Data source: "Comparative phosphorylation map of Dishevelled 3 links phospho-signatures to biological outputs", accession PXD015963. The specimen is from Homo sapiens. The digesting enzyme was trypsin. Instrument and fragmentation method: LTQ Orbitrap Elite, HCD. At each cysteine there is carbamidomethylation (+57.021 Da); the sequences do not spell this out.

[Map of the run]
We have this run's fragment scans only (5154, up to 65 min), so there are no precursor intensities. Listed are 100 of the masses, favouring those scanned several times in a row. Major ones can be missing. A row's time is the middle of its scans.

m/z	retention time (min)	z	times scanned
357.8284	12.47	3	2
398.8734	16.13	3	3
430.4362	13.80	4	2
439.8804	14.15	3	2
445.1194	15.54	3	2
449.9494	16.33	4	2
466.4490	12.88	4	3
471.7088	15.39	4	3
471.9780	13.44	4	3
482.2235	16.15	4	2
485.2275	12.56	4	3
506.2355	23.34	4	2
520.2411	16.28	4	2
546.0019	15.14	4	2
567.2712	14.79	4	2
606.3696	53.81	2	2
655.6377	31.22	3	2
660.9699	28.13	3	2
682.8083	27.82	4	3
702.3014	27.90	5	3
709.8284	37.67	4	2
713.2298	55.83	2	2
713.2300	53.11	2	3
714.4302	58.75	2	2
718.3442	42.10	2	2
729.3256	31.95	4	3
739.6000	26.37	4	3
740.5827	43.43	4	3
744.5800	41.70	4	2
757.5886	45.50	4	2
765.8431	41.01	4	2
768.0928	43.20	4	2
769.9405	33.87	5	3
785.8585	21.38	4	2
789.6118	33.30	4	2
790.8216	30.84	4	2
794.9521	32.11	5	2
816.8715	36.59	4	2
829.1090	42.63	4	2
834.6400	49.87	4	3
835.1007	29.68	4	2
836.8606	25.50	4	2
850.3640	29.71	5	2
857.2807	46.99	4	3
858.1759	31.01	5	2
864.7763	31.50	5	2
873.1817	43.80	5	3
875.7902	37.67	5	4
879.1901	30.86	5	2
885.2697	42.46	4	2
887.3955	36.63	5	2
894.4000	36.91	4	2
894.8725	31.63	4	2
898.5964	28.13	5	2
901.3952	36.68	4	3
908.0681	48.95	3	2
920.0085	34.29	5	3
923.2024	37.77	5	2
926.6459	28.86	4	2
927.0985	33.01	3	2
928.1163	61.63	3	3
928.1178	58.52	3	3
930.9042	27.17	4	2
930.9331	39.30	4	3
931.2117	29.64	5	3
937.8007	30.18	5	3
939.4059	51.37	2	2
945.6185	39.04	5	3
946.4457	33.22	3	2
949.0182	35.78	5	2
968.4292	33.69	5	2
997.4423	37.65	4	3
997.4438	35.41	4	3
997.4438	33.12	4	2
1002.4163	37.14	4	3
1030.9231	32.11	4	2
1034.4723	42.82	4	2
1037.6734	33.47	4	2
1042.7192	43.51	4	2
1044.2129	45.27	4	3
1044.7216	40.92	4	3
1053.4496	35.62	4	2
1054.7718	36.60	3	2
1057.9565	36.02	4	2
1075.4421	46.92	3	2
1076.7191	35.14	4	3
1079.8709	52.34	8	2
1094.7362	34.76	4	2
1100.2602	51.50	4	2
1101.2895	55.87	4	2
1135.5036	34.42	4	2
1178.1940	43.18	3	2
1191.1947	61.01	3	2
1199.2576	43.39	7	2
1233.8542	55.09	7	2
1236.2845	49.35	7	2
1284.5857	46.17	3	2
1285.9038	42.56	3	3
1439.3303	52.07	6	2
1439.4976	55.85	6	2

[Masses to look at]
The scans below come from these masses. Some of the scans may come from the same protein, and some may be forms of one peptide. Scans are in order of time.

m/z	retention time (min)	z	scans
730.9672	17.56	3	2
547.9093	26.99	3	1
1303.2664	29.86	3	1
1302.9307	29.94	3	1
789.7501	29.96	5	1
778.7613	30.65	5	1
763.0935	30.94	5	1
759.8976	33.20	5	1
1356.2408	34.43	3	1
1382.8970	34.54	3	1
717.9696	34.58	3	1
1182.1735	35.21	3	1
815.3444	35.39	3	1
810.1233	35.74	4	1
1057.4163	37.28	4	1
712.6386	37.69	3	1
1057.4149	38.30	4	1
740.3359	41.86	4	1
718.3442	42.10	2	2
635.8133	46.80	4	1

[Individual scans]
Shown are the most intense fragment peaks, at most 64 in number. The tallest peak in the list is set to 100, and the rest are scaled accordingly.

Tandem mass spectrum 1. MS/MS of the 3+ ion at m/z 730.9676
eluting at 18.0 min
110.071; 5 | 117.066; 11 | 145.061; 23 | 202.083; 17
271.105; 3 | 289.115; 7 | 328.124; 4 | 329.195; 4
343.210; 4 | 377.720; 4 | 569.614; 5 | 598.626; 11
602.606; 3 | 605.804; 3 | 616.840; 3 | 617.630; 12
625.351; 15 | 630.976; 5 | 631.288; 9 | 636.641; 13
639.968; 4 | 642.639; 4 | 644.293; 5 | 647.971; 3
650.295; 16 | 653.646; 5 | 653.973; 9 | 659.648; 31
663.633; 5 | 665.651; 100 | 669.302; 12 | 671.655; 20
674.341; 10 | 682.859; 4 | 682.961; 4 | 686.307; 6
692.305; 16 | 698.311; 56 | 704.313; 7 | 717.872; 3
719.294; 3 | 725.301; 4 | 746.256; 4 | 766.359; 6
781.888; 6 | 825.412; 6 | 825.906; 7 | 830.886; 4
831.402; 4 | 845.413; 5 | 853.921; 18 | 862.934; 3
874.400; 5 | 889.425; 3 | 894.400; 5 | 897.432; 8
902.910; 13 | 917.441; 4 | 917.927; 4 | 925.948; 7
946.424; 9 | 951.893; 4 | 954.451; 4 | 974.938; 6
Best hit: SGGSGSES(ph)DHTTRS(ph)SLRGPR
Est. probability: 0.50
Could also be: SGGSGSES(ph)DHTTRSS(ph)LRGPR 0.30; SGGSGSES(ph)DHT(ph)TRSSLRGPR 0.10; SGGSGSES(ph)DHTT(ph)RSSLRGPR 0.10
The peaks do not settle the modification site.
Fragment assignments (top candidate):
  329.195 y(3) +GPR
  343.210 y(6)++ +SLR
  605.804 y(10)++
  674.341 y(11)++ +H
  951.893 y(16)++
  145.061 b(2) +SG
  202.083 b(3) +G
  289.115 b(4) +S
  377.720 y(7)-H3PO4++
  625.351 y(11)-H3PO4++
  682.859 y(12)-H3PO4++
  766.359 y(13)-H3PO4++
  830.886 y(14)-H3PO4++
  874.400 y(15)-H3PO4++
  902.910 y(16)-H3PO4++
  946.424 y(17)-H3PO4++
  974.938 y(18)-H3PO4++
  271.105 b(4)-H2O
  328.124 b(5)-H2O
  746.256 b(9)-H3PO4
  117.066 a(2)
  698.311 parent-H3PO4+++
  725.301 parent-NH3+++
  110.071 imm H

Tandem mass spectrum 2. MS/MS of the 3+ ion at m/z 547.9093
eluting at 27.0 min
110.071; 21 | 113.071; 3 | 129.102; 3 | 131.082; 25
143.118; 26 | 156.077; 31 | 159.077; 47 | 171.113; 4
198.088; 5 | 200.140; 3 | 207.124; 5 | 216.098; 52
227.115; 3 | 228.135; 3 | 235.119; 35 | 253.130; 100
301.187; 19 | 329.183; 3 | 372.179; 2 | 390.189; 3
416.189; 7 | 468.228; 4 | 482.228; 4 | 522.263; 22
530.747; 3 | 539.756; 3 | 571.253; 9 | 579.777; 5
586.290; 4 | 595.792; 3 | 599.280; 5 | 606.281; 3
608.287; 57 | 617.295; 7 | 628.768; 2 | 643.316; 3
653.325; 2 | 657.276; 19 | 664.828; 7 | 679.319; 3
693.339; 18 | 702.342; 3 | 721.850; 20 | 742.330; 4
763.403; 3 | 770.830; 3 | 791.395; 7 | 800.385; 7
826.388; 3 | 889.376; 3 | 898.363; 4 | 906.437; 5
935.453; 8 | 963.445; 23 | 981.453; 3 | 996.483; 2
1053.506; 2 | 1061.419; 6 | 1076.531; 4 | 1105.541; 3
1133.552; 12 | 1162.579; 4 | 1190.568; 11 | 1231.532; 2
Best hit: TGGIGDSRPPS(ph)FHPH
Est. probability: 0.98
Fragment assignments:
  156.077 y(1) +H
  253.130 y(2) +P
  390.189 y(3) +H
  898.363 y(7)
  571.253 y(9)++ +SR
  628.768 y(10)++ +D
  657.276 y(11)++ +G
  742.330 y(13)++ +GI
  159.077 b(2) +TG
  216.098 b(3) +G
  329.183 b(4) +I
  235.119 y(2)-H2O
  372.179 y(3)-H2O
  606.281 y(5)-H3PO4
  800.385 y(7)-H3PO4
  522.263 y(9)-H3PO4++
  579.777 y(10)-H3PO4++
  608.287 y(11)-H3PO4++
  664.828 y(12)-H3PO4++
  693.339 y(13)-H3PO4++
  721.850 y(14)-H3PO4++
  198.088 b(3)-H2O
  131.082 a(2)
  301.187 a(4)
  143.118 internal GI-CO
  171.113 internal GI
  228.135 internal GGI
  416.189 internal GDSR
  110.071 imm H

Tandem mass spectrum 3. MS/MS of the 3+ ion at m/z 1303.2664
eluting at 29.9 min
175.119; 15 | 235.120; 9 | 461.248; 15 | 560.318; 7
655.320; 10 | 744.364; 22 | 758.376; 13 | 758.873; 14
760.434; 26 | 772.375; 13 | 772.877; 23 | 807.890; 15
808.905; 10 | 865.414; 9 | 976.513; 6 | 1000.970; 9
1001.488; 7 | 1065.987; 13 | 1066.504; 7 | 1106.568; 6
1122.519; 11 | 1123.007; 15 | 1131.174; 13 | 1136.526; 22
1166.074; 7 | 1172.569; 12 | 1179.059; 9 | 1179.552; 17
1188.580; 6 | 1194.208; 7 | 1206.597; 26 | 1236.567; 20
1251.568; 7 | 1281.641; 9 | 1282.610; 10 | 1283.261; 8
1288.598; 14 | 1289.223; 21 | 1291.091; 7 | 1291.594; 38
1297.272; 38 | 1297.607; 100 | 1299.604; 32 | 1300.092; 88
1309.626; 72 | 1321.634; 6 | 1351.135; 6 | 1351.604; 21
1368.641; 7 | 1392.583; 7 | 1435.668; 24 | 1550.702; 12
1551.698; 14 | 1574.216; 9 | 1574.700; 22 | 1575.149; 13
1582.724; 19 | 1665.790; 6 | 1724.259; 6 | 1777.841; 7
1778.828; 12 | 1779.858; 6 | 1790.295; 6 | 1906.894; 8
Best hit: TGGIGDSRPPSFHPHAGGGSQ(deam)ENLDNDTETDSLVSAQR
Est. probability: 0.30
Could also be: TGGIGDSRPPSFHPHAGGGSQEN(deam)LDNDTETDSLVSAQR 0.15; TGGIGDSRPPSFHPHAGGGSQENLDNDTETDSLVSAQR as its M+1 isotope 0.10
Fragment assignments (top candidate):
  175.119 y(1) +R
  461.248 y(4) +SAQ
  560.318 y(5) +V
  760.434 y(7) +SL
  976.513 y(9) +TD
  1206.597 y(11) +TE
  1321.634 y(12) +D
  1435.668 y(13) +N
  1550.702 y(14) +D
  1777.841 y(16) +NL
  1906.894 y(17) +E
  1251.568 y(24)++
  1300.092 y(25)++ +P
  1582.724 y(30)++
  1790.295 y(34)++
  744.364 b(8)
  1172.569 b(12)
  1309.626 b(13) +H
  655.320 b(13)++
  772.375 b(15)++ +PH
  807.890 b(16)++ +A
  1065.987 b(22)++
  1123.007 b(23)++ +N
  1179.552 b(24)++ +L
  1351.604 b(27)++ +DND
  1574.700 b(31)++
  1724.259 b(34)++ +SLV
  1188.580 y(11)-H2O
  1291.091 y(25)-H2O++
  1574.216 y(30)-NH3++
  1291.594 b(13)-H2O
  1281.641 a(13)
  1297.272 parent-H2O+++
  1297.607 parent-NH3+++
  235.120 internal HP
  772.877 b(15)++ 13C
  1551.698 y(14) 13C

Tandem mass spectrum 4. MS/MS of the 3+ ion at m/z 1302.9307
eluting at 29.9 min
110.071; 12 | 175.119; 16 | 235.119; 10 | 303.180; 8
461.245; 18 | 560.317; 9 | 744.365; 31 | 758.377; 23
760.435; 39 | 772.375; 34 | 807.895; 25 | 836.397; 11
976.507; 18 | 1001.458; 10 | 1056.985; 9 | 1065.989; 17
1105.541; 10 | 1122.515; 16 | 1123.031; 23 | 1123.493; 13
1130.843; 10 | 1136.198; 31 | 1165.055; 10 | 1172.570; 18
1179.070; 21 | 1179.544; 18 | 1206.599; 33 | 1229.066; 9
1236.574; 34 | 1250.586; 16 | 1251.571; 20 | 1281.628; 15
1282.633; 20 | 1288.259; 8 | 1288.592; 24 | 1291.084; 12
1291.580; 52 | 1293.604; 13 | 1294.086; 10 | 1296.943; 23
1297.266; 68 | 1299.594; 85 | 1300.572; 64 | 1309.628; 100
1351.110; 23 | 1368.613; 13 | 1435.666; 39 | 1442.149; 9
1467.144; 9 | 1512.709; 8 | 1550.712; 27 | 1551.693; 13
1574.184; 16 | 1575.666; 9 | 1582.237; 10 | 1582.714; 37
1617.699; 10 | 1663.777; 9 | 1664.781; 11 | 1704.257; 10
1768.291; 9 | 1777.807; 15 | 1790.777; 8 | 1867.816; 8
Best hit: TGGIGDSRPPSFHPHAGGGSQENLDNDTETDSLVSAQR
Est. probability: 0.99
Fragment assignments:
  175.119 y(1) +R
  303.180 y(2) +Q
  461.245 y(4) +SA
  560.317 y(5) +V
  760.435 y(7) +SL
  976.507 y(9) +TD
  1105.541 y(10) +E
  1206.599 y(11) +T
  1435.666 y(13) +ND
  1550.712 y(14) +D
  1663.777 y(15) +L
  1777.807 y(16) +N
  1299.594 y(25)++
  1582.237 y(30)++
  744.365 b(8)
  1172.570 b(12)
  1309.628 b(13) +H
  772.375 b(15)++ +PH
  807.895 b(16)++ +A
  836.397 b(17)++ +G
  1122.515 b(23)++
  1179.070 b(24)++ +L
  1236.574 b(25)++ +D
  1293.604 b(26)++ +N
  1351.110 b(27)++ +D
  1574.184 b(31)++
  1617.699 b(32)++ +S
  1291.084 y(25)-NH3++
  1056.985 b(22)-NH3++
  1281.628 a(13)
  1296.943 parent-H2O+++
  1297.266 parent-NH3+++
  235.119 internal HP
  110.071 imm H
  1282.633 a(13) 13C
  1664.781 y(15) 13C

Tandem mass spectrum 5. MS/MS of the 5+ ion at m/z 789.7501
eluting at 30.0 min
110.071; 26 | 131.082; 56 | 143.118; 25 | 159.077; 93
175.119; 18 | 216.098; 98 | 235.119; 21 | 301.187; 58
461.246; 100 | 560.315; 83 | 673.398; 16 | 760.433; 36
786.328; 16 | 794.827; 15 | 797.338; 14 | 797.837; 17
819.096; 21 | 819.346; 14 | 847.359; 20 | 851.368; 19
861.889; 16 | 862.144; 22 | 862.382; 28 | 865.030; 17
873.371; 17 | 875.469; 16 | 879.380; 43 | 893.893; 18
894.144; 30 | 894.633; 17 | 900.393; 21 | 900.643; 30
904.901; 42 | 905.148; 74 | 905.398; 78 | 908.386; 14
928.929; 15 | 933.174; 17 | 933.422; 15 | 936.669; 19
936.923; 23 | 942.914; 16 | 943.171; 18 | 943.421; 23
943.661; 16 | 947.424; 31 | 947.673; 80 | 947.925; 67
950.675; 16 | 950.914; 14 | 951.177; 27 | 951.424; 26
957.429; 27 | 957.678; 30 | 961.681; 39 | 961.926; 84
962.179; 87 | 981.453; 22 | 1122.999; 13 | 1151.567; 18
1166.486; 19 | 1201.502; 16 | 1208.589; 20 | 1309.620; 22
Best hit: TGGIGDSRPPSFHPHAGGGSQENLDNDTETDSLVSAQR plus a calcium ion in place of two protons (+37.947 Da), site not determined
Est. probability: 0.40
Fragment assignments:
  175.119 y(1) +R
  461.246 y(4) +SAQ
  560.315 y(5) +V
  673.398 y(6) +L
  760.433 y(7) +S
  875.469 y(8) +D
  794.827 y(14)++
  851.368 y(15)++ +L
  908.386 y(16)++ +N
  1201.502 y(23)++
  879.380 y(25)+++ +PH
  159.077 b(2) +TG
  216.098 b(3) +G
  1309.620 b(13)
  131.082 a(2)
  110.071 imm H

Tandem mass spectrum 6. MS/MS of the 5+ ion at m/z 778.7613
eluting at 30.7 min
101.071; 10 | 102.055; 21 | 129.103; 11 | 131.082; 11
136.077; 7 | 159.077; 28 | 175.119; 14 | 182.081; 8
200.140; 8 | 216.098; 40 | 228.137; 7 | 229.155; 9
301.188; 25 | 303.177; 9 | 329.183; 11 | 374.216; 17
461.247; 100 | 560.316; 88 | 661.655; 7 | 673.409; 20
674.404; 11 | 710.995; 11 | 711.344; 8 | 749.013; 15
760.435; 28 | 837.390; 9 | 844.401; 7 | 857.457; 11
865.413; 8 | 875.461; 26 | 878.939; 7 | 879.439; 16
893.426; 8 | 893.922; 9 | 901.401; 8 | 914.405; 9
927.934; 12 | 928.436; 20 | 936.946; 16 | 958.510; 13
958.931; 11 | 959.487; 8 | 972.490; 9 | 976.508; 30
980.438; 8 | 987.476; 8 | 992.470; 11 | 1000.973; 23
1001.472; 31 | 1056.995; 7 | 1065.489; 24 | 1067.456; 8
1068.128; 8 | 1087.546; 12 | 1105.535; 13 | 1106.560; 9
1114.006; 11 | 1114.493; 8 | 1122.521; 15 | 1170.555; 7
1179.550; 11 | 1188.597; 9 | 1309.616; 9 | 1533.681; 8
Best hit: TGGIGDSRPPSFHPHAGGGSQEN(-nh3)LDNDTETDSLVSAQR
Est. probability: 0.20
Could also be: TGGIGDSRPPSFHPHAGGGSQENLDN(-nh3)DTETDSLVSAQR 0.20
The peaks do not settle the modification site.
Fragment assignments (top candidate):
  175.119 y(1) +R
  303.177 y(2) +Q
  374.216 y(3) +A
  461.247 y(4) +S
  560.316 y(5) +V
  760.435 y(7) +SL
  875.461 y(8) +D
  976.508 y(9) +T
  159.077 b(2) +TG
  216.098 b(3) +G
  329.183 b(4) +I
  893.426 b(19)++
  936.946 b(20)++ +S
  1000.973 b(21)++ +Q
  1065.489 b(22)++ +E
  1114.006 b(23)++ +N(-nh3)
  1170.555 b(24)++ +L
  857.457 y(8)-H2O
  959.487 y(9)-NH3
  1087.546 y(10)-H2O
  1188.597 y(11)-H2O
  1533.681 y(14)-NH3
  927.934 b(20)-H2O++
  928.436 b(20)-NH3++
  131.082 a(2)
  301.188 a(4)
  228.137 internal GGI
  101.071 imm Q
  102.055 imm E
  893.922 b(19)++ 13C
  1001.472 b(21)++ 13C

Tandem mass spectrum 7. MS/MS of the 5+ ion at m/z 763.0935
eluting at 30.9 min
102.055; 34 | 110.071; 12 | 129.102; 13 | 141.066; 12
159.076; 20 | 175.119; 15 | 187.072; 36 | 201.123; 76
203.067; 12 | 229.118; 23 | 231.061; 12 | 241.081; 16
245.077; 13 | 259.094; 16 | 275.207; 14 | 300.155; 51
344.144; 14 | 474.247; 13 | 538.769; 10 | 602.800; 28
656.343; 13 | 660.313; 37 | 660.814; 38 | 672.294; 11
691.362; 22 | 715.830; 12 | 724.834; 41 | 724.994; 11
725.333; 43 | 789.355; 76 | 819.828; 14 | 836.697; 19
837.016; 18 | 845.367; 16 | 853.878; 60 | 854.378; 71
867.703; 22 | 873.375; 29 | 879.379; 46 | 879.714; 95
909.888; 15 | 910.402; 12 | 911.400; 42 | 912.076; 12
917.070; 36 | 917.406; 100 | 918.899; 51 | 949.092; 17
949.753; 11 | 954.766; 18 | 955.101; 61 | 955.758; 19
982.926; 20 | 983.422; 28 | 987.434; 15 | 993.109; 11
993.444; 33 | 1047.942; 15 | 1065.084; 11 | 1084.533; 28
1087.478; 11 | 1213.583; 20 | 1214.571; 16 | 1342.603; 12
Best hit: DLDEM(ox)DDDDDDDDVGDHDDDHPGMEVVLHEDKK
Est. probability: 0.55
Fragment assignments:
  275.207 y(2) +KK
  656.343 y(5) +HED
  691.362 y(12)++
  724.994 y(19)+++
  911.400 y(24)+++
  229.118 b(2) +DL
  344.144 b(3) +D
  129.102 y(1)-H2O
  201.123 a(2)
  102.055 imm E
  110.071 imm H

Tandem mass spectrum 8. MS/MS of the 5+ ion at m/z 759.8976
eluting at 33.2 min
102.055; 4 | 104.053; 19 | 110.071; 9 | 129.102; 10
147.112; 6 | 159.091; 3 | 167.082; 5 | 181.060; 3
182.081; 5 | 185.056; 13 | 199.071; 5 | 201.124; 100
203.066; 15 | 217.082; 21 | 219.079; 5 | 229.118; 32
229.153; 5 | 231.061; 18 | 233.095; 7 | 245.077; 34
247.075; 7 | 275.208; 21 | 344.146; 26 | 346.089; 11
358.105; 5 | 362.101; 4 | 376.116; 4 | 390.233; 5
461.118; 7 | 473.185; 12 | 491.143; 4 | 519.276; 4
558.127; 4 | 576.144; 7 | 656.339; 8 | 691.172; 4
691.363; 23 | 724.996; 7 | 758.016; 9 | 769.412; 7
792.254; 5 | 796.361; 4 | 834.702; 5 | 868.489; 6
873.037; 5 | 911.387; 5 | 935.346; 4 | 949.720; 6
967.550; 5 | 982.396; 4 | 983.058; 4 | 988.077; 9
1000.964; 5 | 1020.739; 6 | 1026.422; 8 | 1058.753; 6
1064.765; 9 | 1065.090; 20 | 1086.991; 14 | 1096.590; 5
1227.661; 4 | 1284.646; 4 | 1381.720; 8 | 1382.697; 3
Best hit: DLDEMDDDDDDDDVGDHDDDHPGMEVVLHEDKK
Est. probability: 0.99
Fragment assignments:
  147.112 y(1) +K
  275.208 y(2) +K
  390.233 y(3) +D
  519.276 y(4) +E
  656.339 y(5) +H
  769.412 y(6) +L
  868.489 y(7) +V
  967.550 y(8) +V
  1096.590 y(9) +E
  1227.661 y(10) +M
  1284.646 y(11) +G
  1381.720 y(12) +P
  691.363 y(12)++
  1000.964 y(17)++
  1086.991 y(19)++ +GD
  724.996 y(19)+++
  758.016 y(20)+++ +V
  796.361 y(21)+++ +D
  834.702 y(22)+++ +D
  873.037 y(23)+++ +D
  911.387 y(24)+++ +D
  949.720 y(25)+++ +D
  988.077 y(26)+++ +D
  1026.422 y(27)+++ +D
  1064.765 y(28)+++ +D
  229.118 b(2) +DL
  344.146 b(3) +D
  473.185 b(4) +E
  129.102 y(1)-H2O
  201.124 a(2)
  203.066 internal DD-CO
  217.082 internal DE-CO
  219.079 internal MD-CO
  231.061 internal DD
  245.077 internal DE
  247.075 internal MD
  346.089 internal DDD
  358.105 internal DEM-H2O
  362.101 internal MDD
  376.116 internal DEM
  461.118 internal DDDD
  491.143 internal DEMD
  102.055 imm E
  104.053 imm M
  110.071 imm H

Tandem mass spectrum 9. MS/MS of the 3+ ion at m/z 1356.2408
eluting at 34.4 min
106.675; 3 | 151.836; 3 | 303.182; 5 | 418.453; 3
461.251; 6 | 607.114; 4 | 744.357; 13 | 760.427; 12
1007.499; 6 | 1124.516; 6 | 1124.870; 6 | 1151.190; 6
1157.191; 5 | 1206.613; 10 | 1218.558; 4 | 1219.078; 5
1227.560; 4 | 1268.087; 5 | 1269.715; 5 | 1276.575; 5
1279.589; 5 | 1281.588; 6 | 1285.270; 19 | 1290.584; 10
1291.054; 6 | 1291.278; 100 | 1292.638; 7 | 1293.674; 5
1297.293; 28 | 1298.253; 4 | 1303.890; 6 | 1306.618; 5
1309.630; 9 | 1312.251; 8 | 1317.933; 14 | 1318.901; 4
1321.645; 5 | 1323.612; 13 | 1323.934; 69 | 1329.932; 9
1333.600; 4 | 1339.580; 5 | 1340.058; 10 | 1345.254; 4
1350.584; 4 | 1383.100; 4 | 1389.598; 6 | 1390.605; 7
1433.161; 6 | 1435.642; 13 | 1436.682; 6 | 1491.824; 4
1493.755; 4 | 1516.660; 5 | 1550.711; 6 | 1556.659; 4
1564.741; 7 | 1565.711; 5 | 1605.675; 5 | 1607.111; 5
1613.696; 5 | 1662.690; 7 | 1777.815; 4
Relative to scan 4, this peptide measures about 159.93 Da heavier. Shared peaks include scan 4's b(8), y(2), y(4), y(7), y(11), y(13), y(14) and y(16).
Best hit: TGGIGDSRPPS(ph)FHPHAGGGS(ph)QENLDNDTETDSLVSAQR
Est. probability: 0.60
Could also be: T(ph)GGIGDSRPPSFHPHAGGGS(ph)QENLDNDTETDSLVSAQR 0.20; TGGIGDS(ph)RPPSFHPHAGGGS(ph)QENLDNDTETDSLVSAQR 0.10
The peaks do not settle the modification site.
Fragment assignments (top candidate):
  303.182 y(2) +QR
  461.251 y(4) +SA
  760.427 y(7) +SLV
  1206.613 y(11)
  1321.645 y(12) +D
  1435.642 y(13) +N
  1550.711 y(14) +D
  1777.815 y(16) +NL
  1291.054 y(24)++
  1339.580 y(25)++ +P
  1613.696 y(29)++
  744.357 b(8)
  1389.598 b(13)
  1290.584 y(25)-H3PO4++
  1556.659 y(28)-NH3++
  1007.499 b(11)-H3PO4
  1605.675 b(15)-H2O
  1323.612 parent-H3PO4+++
  1350.584 parent-NH3+++
  1390.605 b(13) 13C

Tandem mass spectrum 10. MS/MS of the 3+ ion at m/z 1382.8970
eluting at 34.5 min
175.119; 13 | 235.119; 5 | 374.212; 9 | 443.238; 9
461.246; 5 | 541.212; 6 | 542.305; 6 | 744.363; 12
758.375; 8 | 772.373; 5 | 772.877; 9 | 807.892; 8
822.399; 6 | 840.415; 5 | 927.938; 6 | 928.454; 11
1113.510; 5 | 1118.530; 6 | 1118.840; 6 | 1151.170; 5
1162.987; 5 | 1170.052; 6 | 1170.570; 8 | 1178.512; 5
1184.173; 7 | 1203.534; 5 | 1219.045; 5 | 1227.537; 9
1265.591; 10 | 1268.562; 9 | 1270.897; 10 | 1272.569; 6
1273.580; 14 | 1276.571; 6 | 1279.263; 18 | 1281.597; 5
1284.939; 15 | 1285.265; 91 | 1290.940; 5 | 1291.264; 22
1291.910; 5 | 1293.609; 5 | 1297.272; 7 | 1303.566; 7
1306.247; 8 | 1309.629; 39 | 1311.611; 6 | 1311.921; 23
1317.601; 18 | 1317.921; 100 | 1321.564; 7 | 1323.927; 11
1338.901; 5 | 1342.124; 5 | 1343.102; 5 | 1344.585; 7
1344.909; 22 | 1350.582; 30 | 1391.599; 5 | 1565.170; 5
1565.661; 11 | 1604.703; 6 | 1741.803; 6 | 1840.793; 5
Compared with scan 4, the neutral mass is about 239.90 Da heavier. The peaks in common include scan 4's b(8), b(13), b(15)++, b(16)++ and y(1).
Best hit: TGGIGDSRPPSFHPHAGGGS(ph)QENLDNDTETDS(ph)LVS(ph)AQR
Est. probability: 0.75
Could also be: TGGIGDSRPPSFHPHAGGGS(ph)QENLDNDTET(ph)DSLVS(ph)AQR 0.05
The peaks do not settle the modification site.
Fragment assignments (top candidate):
  175.119 y(1) +R
  374.212 y(3) +AQ
  541.212 y(4) +S(ph)
  744.363 b(8)
  1309.629 b(13)
  772.373 b(15)++ +PH
  807.892 b(16)++ +A
  1219.045 b(24)++
  443.238 y(4)-H3PO4
  542.305 y(5)-H3PO4
  1268.562 y(11)-H3PO4
  927.938 b(20)-H3PO4++
  1113.510 b(23)-H3PO4++
  1170.052 b(24)-H3PO4++
  1565.170 b(31)-H3PO4++
  772.877 b(15)++ 13C
  1565.661 b(31)-H3PO4++ 13C

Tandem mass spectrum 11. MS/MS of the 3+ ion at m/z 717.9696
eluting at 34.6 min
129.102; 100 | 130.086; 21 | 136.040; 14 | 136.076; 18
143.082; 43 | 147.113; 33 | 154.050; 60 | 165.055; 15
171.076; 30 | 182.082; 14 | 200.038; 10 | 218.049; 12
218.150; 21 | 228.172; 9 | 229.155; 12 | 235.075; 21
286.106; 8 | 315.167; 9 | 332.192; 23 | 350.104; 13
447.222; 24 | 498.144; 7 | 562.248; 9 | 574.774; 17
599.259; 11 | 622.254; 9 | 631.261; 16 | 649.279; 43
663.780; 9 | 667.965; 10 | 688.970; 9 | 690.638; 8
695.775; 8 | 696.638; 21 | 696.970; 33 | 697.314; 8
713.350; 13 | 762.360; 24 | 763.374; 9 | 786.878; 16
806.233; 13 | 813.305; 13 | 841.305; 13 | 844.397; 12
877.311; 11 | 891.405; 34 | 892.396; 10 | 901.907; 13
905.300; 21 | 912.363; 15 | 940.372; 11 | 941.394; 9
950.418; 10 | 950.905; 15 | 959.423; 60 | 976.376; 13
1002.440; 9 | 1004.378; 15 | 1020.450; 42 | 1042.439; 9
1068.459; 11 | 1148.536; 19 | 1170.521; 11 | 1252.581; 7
Best hit: no peptide assigned

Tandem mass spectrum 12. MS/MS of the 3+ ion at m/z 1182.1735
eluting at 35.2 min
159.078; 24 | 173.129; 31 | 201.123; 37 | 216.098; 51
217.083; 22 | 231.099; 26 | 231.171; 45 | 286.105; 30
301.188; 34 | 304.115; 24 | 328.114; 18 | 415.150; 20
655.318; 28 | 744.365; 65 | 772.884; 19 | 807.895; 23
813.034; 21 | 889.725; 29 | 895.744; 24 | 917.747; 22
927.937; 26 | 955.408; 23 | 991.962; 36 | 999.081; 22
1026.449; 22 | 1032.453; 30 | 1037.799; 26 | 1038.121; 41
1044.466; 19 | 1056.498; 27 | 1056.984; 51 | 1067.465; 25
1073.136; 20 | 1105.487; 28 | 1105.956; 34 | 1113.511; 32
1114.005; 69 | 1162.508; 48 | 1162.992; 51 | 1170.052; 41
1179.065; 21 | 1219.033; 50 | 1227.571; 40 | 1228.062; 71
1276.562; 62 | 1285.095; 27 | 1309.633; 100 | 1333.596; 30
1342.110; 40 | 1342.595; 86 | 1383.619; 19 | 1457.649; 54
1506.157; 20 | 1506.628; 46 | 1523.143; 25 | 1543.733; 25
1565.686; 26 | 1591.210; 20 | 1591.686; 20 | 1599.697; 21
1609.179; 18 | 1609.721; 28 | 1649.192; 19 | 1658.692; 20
Compared with scan 4, the neutral mass is about 362.27 Da lighter. Shared peaks include scan 4's b(8), b(13) and b(16)++.
Best hit: TGGIGDSRPPSFHPHAGGGS(ph)QENLDNDTETDSLV
Est. probability: 0.90
Fragment assignments:
  231.171 y(2) +LV
  159.078 b(2) +TG
  216.098 b(3) +G
  744.365 b(8)
  1309.633 b(13)
  655.318 b(13)++
  1543.733 b(15) +PH
  807.895 b(16)++ +A
  1105.487 b(22)++
  1162.508 b(23)++ +N
  1219.033 b(24)++ +L
  1276.562 b(25)++ +D
  1333.596 b(26)++ +N
  1506.157 b(29)++ +DTE
  1599.697 y(30)-H2O++
  927.937 b(20)-H3PO4++
  991.962 b(21)-H3PO4++
  1032.453 b(21)-NH3++
  1056.498 b(22)-H3PO4++
  1113.511 b(23)-H3PO4++
  1170.052 b(24)-H3PO4++
  1227.571 b(25)-H3PO4++
  1342.110 b(27)-H3PO4++
  1649.192 b(32)-NH3++
  173.129 internal SL-CO
  201.123 internal SL
  217.083 internal DT
  231.099 internal TE
  286.105 internal TDS-H2O
  304.115 internal TDS
  1114.005 b(23)-H3PO4++ 13C
  1228.062 b(25)-H3PO4++ 13C

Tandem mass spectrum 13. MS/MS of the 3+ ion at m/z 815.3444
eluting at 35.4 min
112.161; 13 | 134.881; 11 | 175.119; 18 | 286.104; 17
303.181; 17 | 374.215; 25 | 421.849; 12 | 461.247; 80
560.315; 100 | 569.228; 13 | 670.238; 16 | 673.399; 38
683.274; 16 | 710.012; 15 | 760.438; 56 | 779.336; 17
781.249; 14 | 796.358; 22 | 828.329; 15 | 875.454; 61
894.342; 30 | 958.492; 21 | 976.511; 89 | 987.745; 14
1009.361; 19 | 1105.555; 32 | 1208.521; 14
Relative to scan 4, the neutral mass is about 1462.76 Da lighter. Recurring here: scan 4's y(1), y(2), y(4), y(5), y(7), y(9) and y(10).
Best hit: AGGGS(ph)QENLDNDTETDSLVSAQR
Est. probability: 0.99
Fragment assignments:
  175.119 y(1) +R
  303.181 y(2) +Q
  374.215 y(3) +A
  461.247 y(4) +S
  560.315 y(5) +V
  673.399 y(6) +L
  760.438 y(7) +S
  875.454 y(8) +D
  976.511 y(9) +T
  1105.555 y(10) +E
  781.249 b(8)
  894.342 b(9) +L
  1009.361 b(10) +D
  958.492 y(9)-H2O
  569.228 b(7)-H3PO4
  683.274 b(8)-H3PO4
  796.358 b(9)-H3PO4

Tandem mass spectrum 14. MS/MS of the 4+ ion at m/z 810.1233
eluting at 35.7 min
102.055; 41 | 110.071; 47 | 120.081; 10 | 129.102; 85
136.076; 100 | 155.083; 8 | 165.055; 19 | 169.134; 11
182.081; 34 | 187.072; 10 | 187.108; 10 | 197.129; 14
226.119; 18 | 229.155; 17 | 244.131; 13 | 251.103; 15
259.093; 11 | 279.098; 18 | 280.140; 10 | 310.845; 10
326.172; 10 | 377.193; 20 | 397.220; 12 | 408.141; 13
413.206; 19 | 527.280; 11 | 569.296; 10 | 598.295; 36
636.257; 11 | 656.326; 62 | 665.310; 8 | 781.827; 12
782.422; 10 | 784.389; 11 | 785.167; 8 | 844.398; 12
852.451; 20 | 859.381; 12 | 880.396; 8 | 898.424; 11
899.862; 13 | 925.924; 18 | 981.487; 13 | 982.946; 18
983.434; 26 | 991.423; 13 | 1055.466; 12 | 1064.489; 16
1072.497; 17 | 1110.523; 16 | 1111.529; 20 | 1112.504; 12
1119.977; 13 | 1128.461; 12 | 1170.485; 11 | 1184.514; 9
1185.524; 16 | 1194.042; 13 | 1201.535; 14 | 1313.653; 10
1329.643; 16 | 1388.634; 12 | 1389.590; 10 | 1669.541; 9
Best hit: DKPSVEPVEEYDYEDLKESSNSVSNHQL
Est. probability: 0.98
Fragment assignments:
  397.220 y(3) +HQL
  598.295 y(5) +SN
  784.389 y(7) +SV
  898.424 y(8) +N
  1072.497 y(10) +SS
  1201.535 y(11) +E
  1329.643 y(12) +K
  982.946 y(17)++
  1064.489 y(18)++ +Y
  244.131 b(2) +DK
  527.280 b(5) +PSV
  656.326 b(6) +E
  377.193 b(7)++ +P
  852.451 b(8) +V
  981.487 b(9) +E
  1110.523 b(10) +E
  1388.634 b(12) +YD
  1055.466 y(10)-NH3
  1184.514 y(11)-NH3
  1119.977 y(19)-H2O++
  226.119 b(2)-H2O
  169.134 internal PV-CO
  187.108 internal SV
  197.129 internal PV
  251.103 internal YD-CO
  259.093 internal EE
  279.098 internal YD
  326.172 internal VEP
  408.141 internal EYD
  413.206 internal PSVE
  102.055 imm E
  110.071 imm H
  136.076 imm Y
  1111.529 b(10) 13C

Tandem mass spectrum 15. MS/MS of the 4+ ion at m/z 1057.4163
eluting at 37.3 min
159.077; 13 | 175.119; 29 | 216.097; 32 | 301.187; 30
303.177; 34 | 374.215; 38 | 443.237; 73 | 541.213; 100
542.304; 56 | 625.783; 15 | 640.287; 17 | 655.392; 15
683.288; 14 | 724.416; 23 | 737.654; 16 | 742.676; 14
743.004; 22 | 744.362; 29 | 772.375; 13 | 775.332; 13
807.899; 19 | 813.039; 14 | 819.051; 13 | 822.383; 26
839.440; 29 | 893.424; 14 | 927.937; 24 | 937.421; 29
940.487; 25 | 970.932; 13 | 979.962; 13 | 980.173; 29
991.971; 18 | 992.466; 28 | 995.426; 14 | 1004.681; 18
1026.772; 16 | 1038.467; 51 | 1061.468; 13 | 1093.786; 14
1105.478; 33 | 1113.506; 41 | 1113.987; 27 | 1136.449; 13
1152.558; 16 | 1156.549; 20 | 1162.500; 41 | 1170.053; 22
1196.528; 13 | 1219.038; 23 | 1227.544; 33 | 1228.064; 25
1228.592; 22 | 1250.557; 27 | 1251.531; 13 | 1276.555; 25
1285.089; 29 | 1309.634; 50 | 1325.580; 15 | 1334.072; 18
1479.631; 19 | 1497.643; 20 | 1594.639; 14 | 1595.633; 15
Relative to scan 4, the neutral mass is about 319.87 Da heavier. Recurring here: that scan's b(8), b(13), b(15)++, b(16)++, y(1) and y(2).
Best hit: TGGIGDSRPPSFHPHAGGGS(ph)QENLDNDT(ph)ETDS(ph)LVS(ph)AQR
Est. probability: 0.95
Fragment assignments:
  175.119 y(1) +R
  303.177 y(2) +Q
  374.215 y(3) +A
  541.213 y(4) +S(ph)
  640.287 y(5) +V
  1136.449 y(9)
  159.077 b(2) +TG
  216.097 b(3) +G
  744.362 b(8)
  1309.634 b(13)
  772.375 b(15)++ +PH
  807.899 b(16)++ +A
  893.424 b(19)++ +GGG
  1105.478 b(22)++ +S(ph)QE
  1162.500 b(23)++ +N
  775.332 b(23)+++
  1219.038 b(24)++ +L
  813.039 b(24)+++
  1276.555 b(25)++ +D
  443.237 y(4)-H3PO4
  542.304 y(5)-H3PO4
  655.392 y(6)-H3PO4
  822.383 y(7)-H3PO4
  937.421 y(8)-H3PO4
  1038.467 y(9)-H3PO4
  927.937 b(20)-H3PO4++
  991.971 b(21)-H3PO4++
  1113.506 b(23)-H3PO4++
  1170.053 b(24)-H3PO4++
  992.466 b(21)-H3PO4++ 13C

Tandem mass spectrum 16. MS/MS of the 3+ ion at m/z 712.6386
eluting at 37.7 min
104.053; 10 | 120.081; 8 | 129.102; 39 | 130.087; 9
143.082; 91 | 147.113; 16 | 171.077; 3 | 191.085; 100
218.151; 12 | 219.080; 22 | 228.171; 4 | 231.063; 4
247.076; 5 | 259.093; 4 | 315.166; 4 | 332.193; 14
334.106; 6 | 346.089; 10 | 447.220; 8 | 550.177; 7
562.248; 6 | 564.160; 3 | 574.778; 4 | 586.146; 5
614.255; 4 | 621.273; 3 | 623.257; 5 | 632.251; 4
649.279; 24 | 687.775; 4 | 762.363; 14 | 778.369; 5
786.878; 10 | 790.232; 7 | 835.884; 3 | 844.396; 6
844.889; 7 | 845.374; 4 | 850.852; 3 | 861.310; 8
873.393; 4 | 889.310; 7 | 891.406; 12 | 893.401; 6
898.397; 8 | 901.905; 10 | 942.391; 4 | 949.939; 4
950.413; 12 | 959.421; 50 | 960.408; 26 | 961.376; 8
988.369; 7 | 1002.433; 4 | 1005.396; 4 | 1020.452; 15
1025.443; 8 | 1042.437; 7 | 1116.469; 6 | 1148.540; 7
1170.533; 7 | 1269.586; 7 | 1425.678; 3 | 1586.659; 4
Best hit: not identified

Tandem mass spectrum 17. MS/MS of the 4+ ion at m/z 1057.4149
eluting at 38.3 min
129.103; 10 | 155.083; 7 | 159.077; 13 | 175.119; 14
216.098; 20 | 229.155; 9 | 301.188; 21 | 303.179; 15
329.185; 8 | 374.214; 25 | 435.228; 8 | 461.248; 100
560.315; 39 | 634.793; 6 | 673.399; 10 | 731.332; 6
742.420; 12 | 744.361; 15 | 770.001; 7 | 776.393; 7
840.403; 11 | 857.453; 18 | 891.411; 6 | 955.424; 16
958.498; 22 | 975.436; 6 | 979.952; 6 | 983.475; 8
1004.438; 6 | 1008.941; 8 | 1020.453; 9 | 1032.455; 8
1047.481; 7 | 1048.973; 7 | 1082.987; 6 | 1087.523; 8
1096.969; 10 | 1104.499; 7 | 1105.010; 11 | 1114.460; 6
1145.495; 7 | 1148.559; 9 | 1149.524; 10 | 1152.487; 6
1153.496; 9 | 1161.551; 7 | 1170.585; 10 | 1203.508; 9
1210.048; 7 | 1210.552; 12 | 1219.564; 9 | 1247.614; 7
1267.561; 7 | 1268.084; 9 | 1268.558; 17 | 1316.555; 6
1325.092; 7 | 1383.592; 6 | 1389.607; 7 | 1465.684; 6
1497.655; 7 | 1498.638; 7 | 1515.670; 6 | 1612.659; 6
The same precursor as scan 15. A modification may sit on another residue here, which would move the fragments between the two sites. Shared peaks include scan 15's b(2), b(3), b(8), y(1), y(2) and y(3).
Best hit: TGGIGDSRPPS(ph)FHPHAGGGS(ph)QENLDNDT(ph)ETDS(ph)LVSAQR
Est. probability: 0.85
Could also be: TGGIGDS(ph)RPPSFHPHAGGGS(ph)QENLDNDT(ph)ETDS(ph)LVSAQR 0.05
The peaks do not settle the modification site.
Fragment assignments (top candidate):
  175.119 y(1) +R
  303.179 y(2) +Q
  374.214 y(3) +A
  461.248 y(4) +S
  560.315 y(5) +V
  673.399 y(6) +L
  840.403 y(7) +S(ph)
  955.424 y(8) +D
  159.077 b(2) +TG
  216.098 b(3) +G
  329.185 b(4) +I
  744.361 b(8)
  1389.607 b(13)
  1316.555 b(25)++
  742.420 y(7)-H3PO4
  857.453 y(8)-H3PO4
  958.498 y(9)-H3PO4
  1087.523 y(10)-H3PO4
  1268.558 y(11)-H3PO4
  1383.592 y(12)-H3PO4
  1612.659 y(14)-H3PO4
  1153.496 b(23)-H3PO4++
  1210.048 b(24)-H3PO4++
  1267.561 b(25)-H3PO4++
  301.188 a(4)
  1210.552 b(24)-H3PO4++ 13C

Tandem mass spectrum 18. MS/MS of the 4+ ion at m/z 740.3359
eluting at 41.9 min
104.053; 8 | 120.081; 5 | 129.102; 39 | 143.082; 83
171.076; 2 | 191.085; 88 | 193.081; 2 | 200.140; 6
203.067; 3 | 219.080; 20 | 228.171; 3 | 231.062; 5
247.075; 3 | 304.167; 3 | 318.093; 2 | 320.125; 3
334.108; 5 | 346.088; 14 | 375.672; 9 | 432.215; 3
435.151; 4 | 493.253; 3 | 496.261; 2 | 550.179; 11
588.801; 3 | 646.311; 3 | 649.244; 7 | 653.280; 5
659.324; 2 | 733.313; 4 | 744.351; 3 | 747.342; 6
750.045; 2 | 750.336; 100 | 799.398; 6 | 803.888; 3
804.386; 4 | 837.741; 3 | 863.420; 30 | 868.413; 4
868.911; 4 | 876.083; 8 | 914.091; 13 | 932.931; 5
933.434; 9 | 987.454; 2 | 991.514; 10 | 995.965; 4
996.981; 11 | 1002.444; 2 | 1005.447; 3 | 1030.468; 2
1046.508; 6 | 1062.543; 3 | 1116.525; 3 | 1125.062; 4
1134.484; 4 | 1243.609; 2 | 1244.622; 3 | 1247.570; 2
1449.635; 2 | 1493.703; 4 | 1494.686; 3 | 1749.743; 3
Best hit: SMDDDFGVVKEEISDDNAKLPCFNGR
Est. probability: 0.99
Fragment assignments:
  493.253 y(4)
  653.280 y(5) +C
  750.336 y(6) +P
  375.672 y(6)++
  863.420 y(7) +L
  432.215 y(7)++
  991.514 y(8) +K
  496.261 y(8)++
  1062.543 y(9) +A
  588.801 y(10)++ +N
  646.311 y(11)++ +D
  1493.703 y(13) +SD
  747.342 y(13)++
  803.888 y(14)++ +I
  868.413 y(15)++ +E
  932.931 y(16)++ +E
  996.981 y(17)++ +K
  1046.508 y(18)++ +V
  750.045 y(20)+++ +GV
  914.091 y(24)+++
  219.080 b(2) +SM
  334.108 b(3) +D
  733.313 y(6)-NH3
  191.085 a(2)
  200.140 internal AK
  203.067 internal SD
  228.171 internal VK
  231.062 internal DD
  247.075 internal MD
  304.167 internal FGV
  318.093 internal SDD
  320.125 internal DFG
  346.088 internal DDD
  435.151 internal DDFG
  104.053 imm M
  120.081 imm F
  804.386 y(14)++ 13C
  868.911 y(15)++ 13C
  933.434 y(16)++ 13C

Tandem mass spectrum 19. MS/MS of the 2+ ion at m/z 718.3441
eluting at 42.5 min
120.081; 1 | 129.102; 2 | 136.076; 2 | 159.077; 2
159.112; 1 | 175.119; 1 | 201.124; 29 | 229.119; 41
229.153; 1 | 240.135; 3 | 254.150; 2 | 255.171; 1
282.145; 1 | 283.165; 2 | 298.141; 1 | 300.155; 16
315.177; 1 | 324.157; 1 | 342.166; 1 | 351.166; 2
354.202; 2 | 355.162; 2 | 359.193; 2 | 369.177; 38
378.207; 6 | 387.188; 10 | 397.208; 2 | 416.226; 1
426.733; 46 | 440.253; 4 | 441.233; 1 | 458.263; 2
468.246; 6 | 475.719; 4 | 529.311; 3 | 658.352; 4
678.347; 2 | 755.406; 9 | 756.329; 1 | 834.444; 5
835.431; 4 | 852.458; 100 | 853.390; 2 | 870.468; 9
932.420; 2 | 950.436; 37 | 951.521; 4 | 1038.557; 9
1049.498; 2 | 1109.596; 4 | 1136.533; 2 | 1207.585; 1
Best hit: DLASVPPELTAS(ph)R
Est. probability: 0.80
Could also be: DLASVPPELT(ph)ASR 0.20
The peaks do not settle the modification site.
Fragment assignments (top candidate):
  175.119 y(1) +R
  756.329 y(6)
  853.390 y(7) +P
  950.436 y(8) +P
  475.719 y(8)++
  1049.498 y(9) +V
  1136.533 y(10) +S
  229.119 b(2) +DL
  300.155 b(3) +A
  387.188 b(4) +S
  315.177 y(3)-H3PO4
  416.226 y(4)-H3PO4
  529.311 y(5)-H3PO4
  658.352 y(6)-H3PO4
  755.406 y(7)-H3PO4
  378.207 y(7)-H3PO4++
  852.458 y(8)-H3PO4
  932.420 y(8)-H2O
  426.733 y(8)-H3PO4++
  951.521 y(9)-H3PO4
  1038.557 y(10)-H3PO4
  1109.596 y(11)-H3PO4
  282.145 b(3)-H2O
  369.177 b(4)-H2O
  468.246 b(5)-H2O
  201.124 a(2)
  359.193 a(4)
  159.077 internal AS
  324.157 internal PPE
  441.233 internal PELT

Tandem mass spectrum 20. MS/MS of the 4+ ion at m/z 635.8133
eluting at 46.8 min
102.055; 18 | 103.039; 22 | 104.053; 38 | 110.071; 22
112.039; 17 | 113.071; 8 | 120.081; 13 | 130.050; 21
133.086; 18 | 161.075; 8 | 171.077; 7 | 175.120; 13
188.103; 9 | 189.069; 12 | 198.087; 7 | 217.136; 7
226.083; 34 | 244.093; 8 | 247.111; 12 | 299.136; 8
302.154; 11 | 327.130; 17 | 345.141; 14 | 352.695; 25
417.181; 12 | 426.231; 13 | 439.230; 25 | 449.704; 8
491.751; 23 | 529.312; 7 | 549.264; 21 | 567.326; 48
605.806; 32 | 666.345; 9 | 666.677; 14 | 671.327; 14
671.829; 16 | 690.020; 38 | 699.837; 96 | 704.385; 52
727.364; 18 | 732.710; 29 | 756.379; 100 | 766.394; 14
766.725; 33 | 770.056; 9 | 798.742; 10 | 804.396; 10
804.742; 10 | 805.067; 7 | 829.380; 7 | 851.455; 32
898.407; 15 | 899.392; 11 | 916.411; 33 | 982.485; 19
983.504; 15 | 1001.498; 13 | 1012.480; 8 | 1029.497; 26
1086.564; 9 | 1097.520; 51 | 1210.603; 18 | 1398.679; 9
Best hit: (ac)-SNTQAERSIIGMIDMFHKYTR
Est. probability: 0.98
Fragment assignments:
  175.120 y(1) +R
  439.230 y(3) +YT
  567.326 y(4) +K
  704.385 y(5) +H
  352.695 y(5)++
  851.455 y(6) +F
  426.231 y(6)++
  982.485 y(7) +M
  491.751 y(7)++
  1097.520 y(8) +D
  549.264 y(8)++
  1210.603 y(9) +I
  605.806 y(9)++
  671.327 y(10)++ +M
  1398.679 y(11) +G
  699.837 y(11)++
  756.379 y(12)++ +I
  666.345 y(16)+++
  690.020 y(17)+++ +A
  732.710 y(18)+++ +Q
  766.394 y(19)+++ +T
  130.050 b(1) +(ac)-S
  244.093 b(2) +N
  345.141 b(3) +T
  829.380 b(7)
  916.411 b(8) +S
  1029.497 b(9) +I
  226.083 b(2)-H2O
  327.130 b(3)-H2O
  898.407 b(8)-H2O
  899.392 b(8)-NH3
  449.704 b(8)-H2O++
  1012.480 b(9)-NH3
  102.055 a(1)
  1001.498 a(9)
  161.075 internal GM-CO
  189.069 internal GM
  302.154 internal IGM
  417.181 internal GMID
  104.053 imm M
  110.071 imm H
  120.081 imm F
  666.677 y(16)+++ 13C
  671.829 y(10)++ 13C
  766.725 y(19)+++ 13C

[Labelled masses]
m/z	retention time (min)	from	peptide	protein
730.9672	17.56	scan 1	SGGSGSES(ph)DHTTRS(ph)SLRGPR (site uncertain)	DVL3
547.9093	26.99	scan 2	TGGIGDSRPPS(ph)FHPH	DVL3
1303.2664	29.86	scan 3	TGGIGDSRPPSFHPHAGGGSQ(deam)ENLDNDTETDSLVSAQR (only a guess)	DVL3, if the peptide is right
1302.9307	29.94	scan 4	TGGIGDSRPPSFHPHAGGGSQENLDNDTETDSLVSAQR	DVL3
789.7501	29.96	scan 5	TGGIGDSRPPSFHPHAGGGSQENLDNDTETDSLVSAQR plus a calcium ion in place of two protons (+37.947 Da), site not determined (only a guess)	DVL3, if the peptide is right
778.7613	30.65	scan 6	TGGIGDSRPPSFHPHAGGGSQEN(-nh3)LDNDTETDSLVSAQR (only a guess)	DVL3, if the peptide is right
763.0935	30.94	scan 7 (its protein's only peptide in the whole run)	DLDEM(ox)DDDDDDDDVGDHDDDHPGMEVVLHEDKK (uncertain)	EFTUD2, if the peptide is right (rests on one peptide)
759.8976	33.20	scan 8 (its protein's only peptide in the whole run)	DLDEMDDDDDDDDVGDHDDDHPGMEVVLHEDKK	EFTUD2 (rests on one peptide)
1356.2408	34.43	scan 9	TGGIGDSRPPS(ph)FHPHAGGGS(ph)QENLDNDTETDSLVSAQR (site uncertain)	DVL3
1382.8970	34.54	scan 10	TGGIGDSRPPSFHPHAGGGS(ph)QENLDNDTETDS(ph)LVS(ph)AQR (uncertain)	DVL3, if the peptide is right
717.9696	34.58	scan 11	unlabelled	-
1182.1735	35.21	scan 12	TGGIGDSRPPSFHPHAGGGS(ph)QENLDNDTETDSLV	DVL3
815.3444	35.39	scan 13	AGGGS(ph)QENLDNDTETDSLVSAQR	DVL3
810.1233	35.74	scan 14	DKPSVEPVEEYDYEDLKESSNSVSNHQL	HBS1L
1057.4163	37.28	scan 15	TGGIGDSRPPSFHPHAGGGS(ph)QENLDNDT(ph)ETDS(ph)LVS(ph)AQR	DVL3
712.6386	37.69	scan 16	unlabelled	-
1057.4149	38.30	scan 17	TGGIGDSRPPS(ph)FHPHAGGGS(ph)QENLDNDT(ph)ETDS(ph)LVSAQR (site uncertain)	DVL3
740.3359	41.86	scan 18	SMDDDFGVVKEEISDDNAKLPCFNGR	DVL3
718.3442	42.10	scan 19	DLASVPPELTAS(ph)R (site uncertain)	DVL3
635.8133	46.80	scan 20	(ac)-SNTQAERSIIGMIDMFHKYTR	S100A7

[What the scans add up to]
- Scans 1, 2, 4, 9, 12, 13, 15, 17, 18 and 19: 7 peptides of Segment polarity protein dishevelled homolog DVL-3 (DVL3, Q92997). These scans cover residues 48-73, 106-143, 598-617 and 686-698 of its 716 residues. Scans 3, 5, 6 and 10 may belong here too.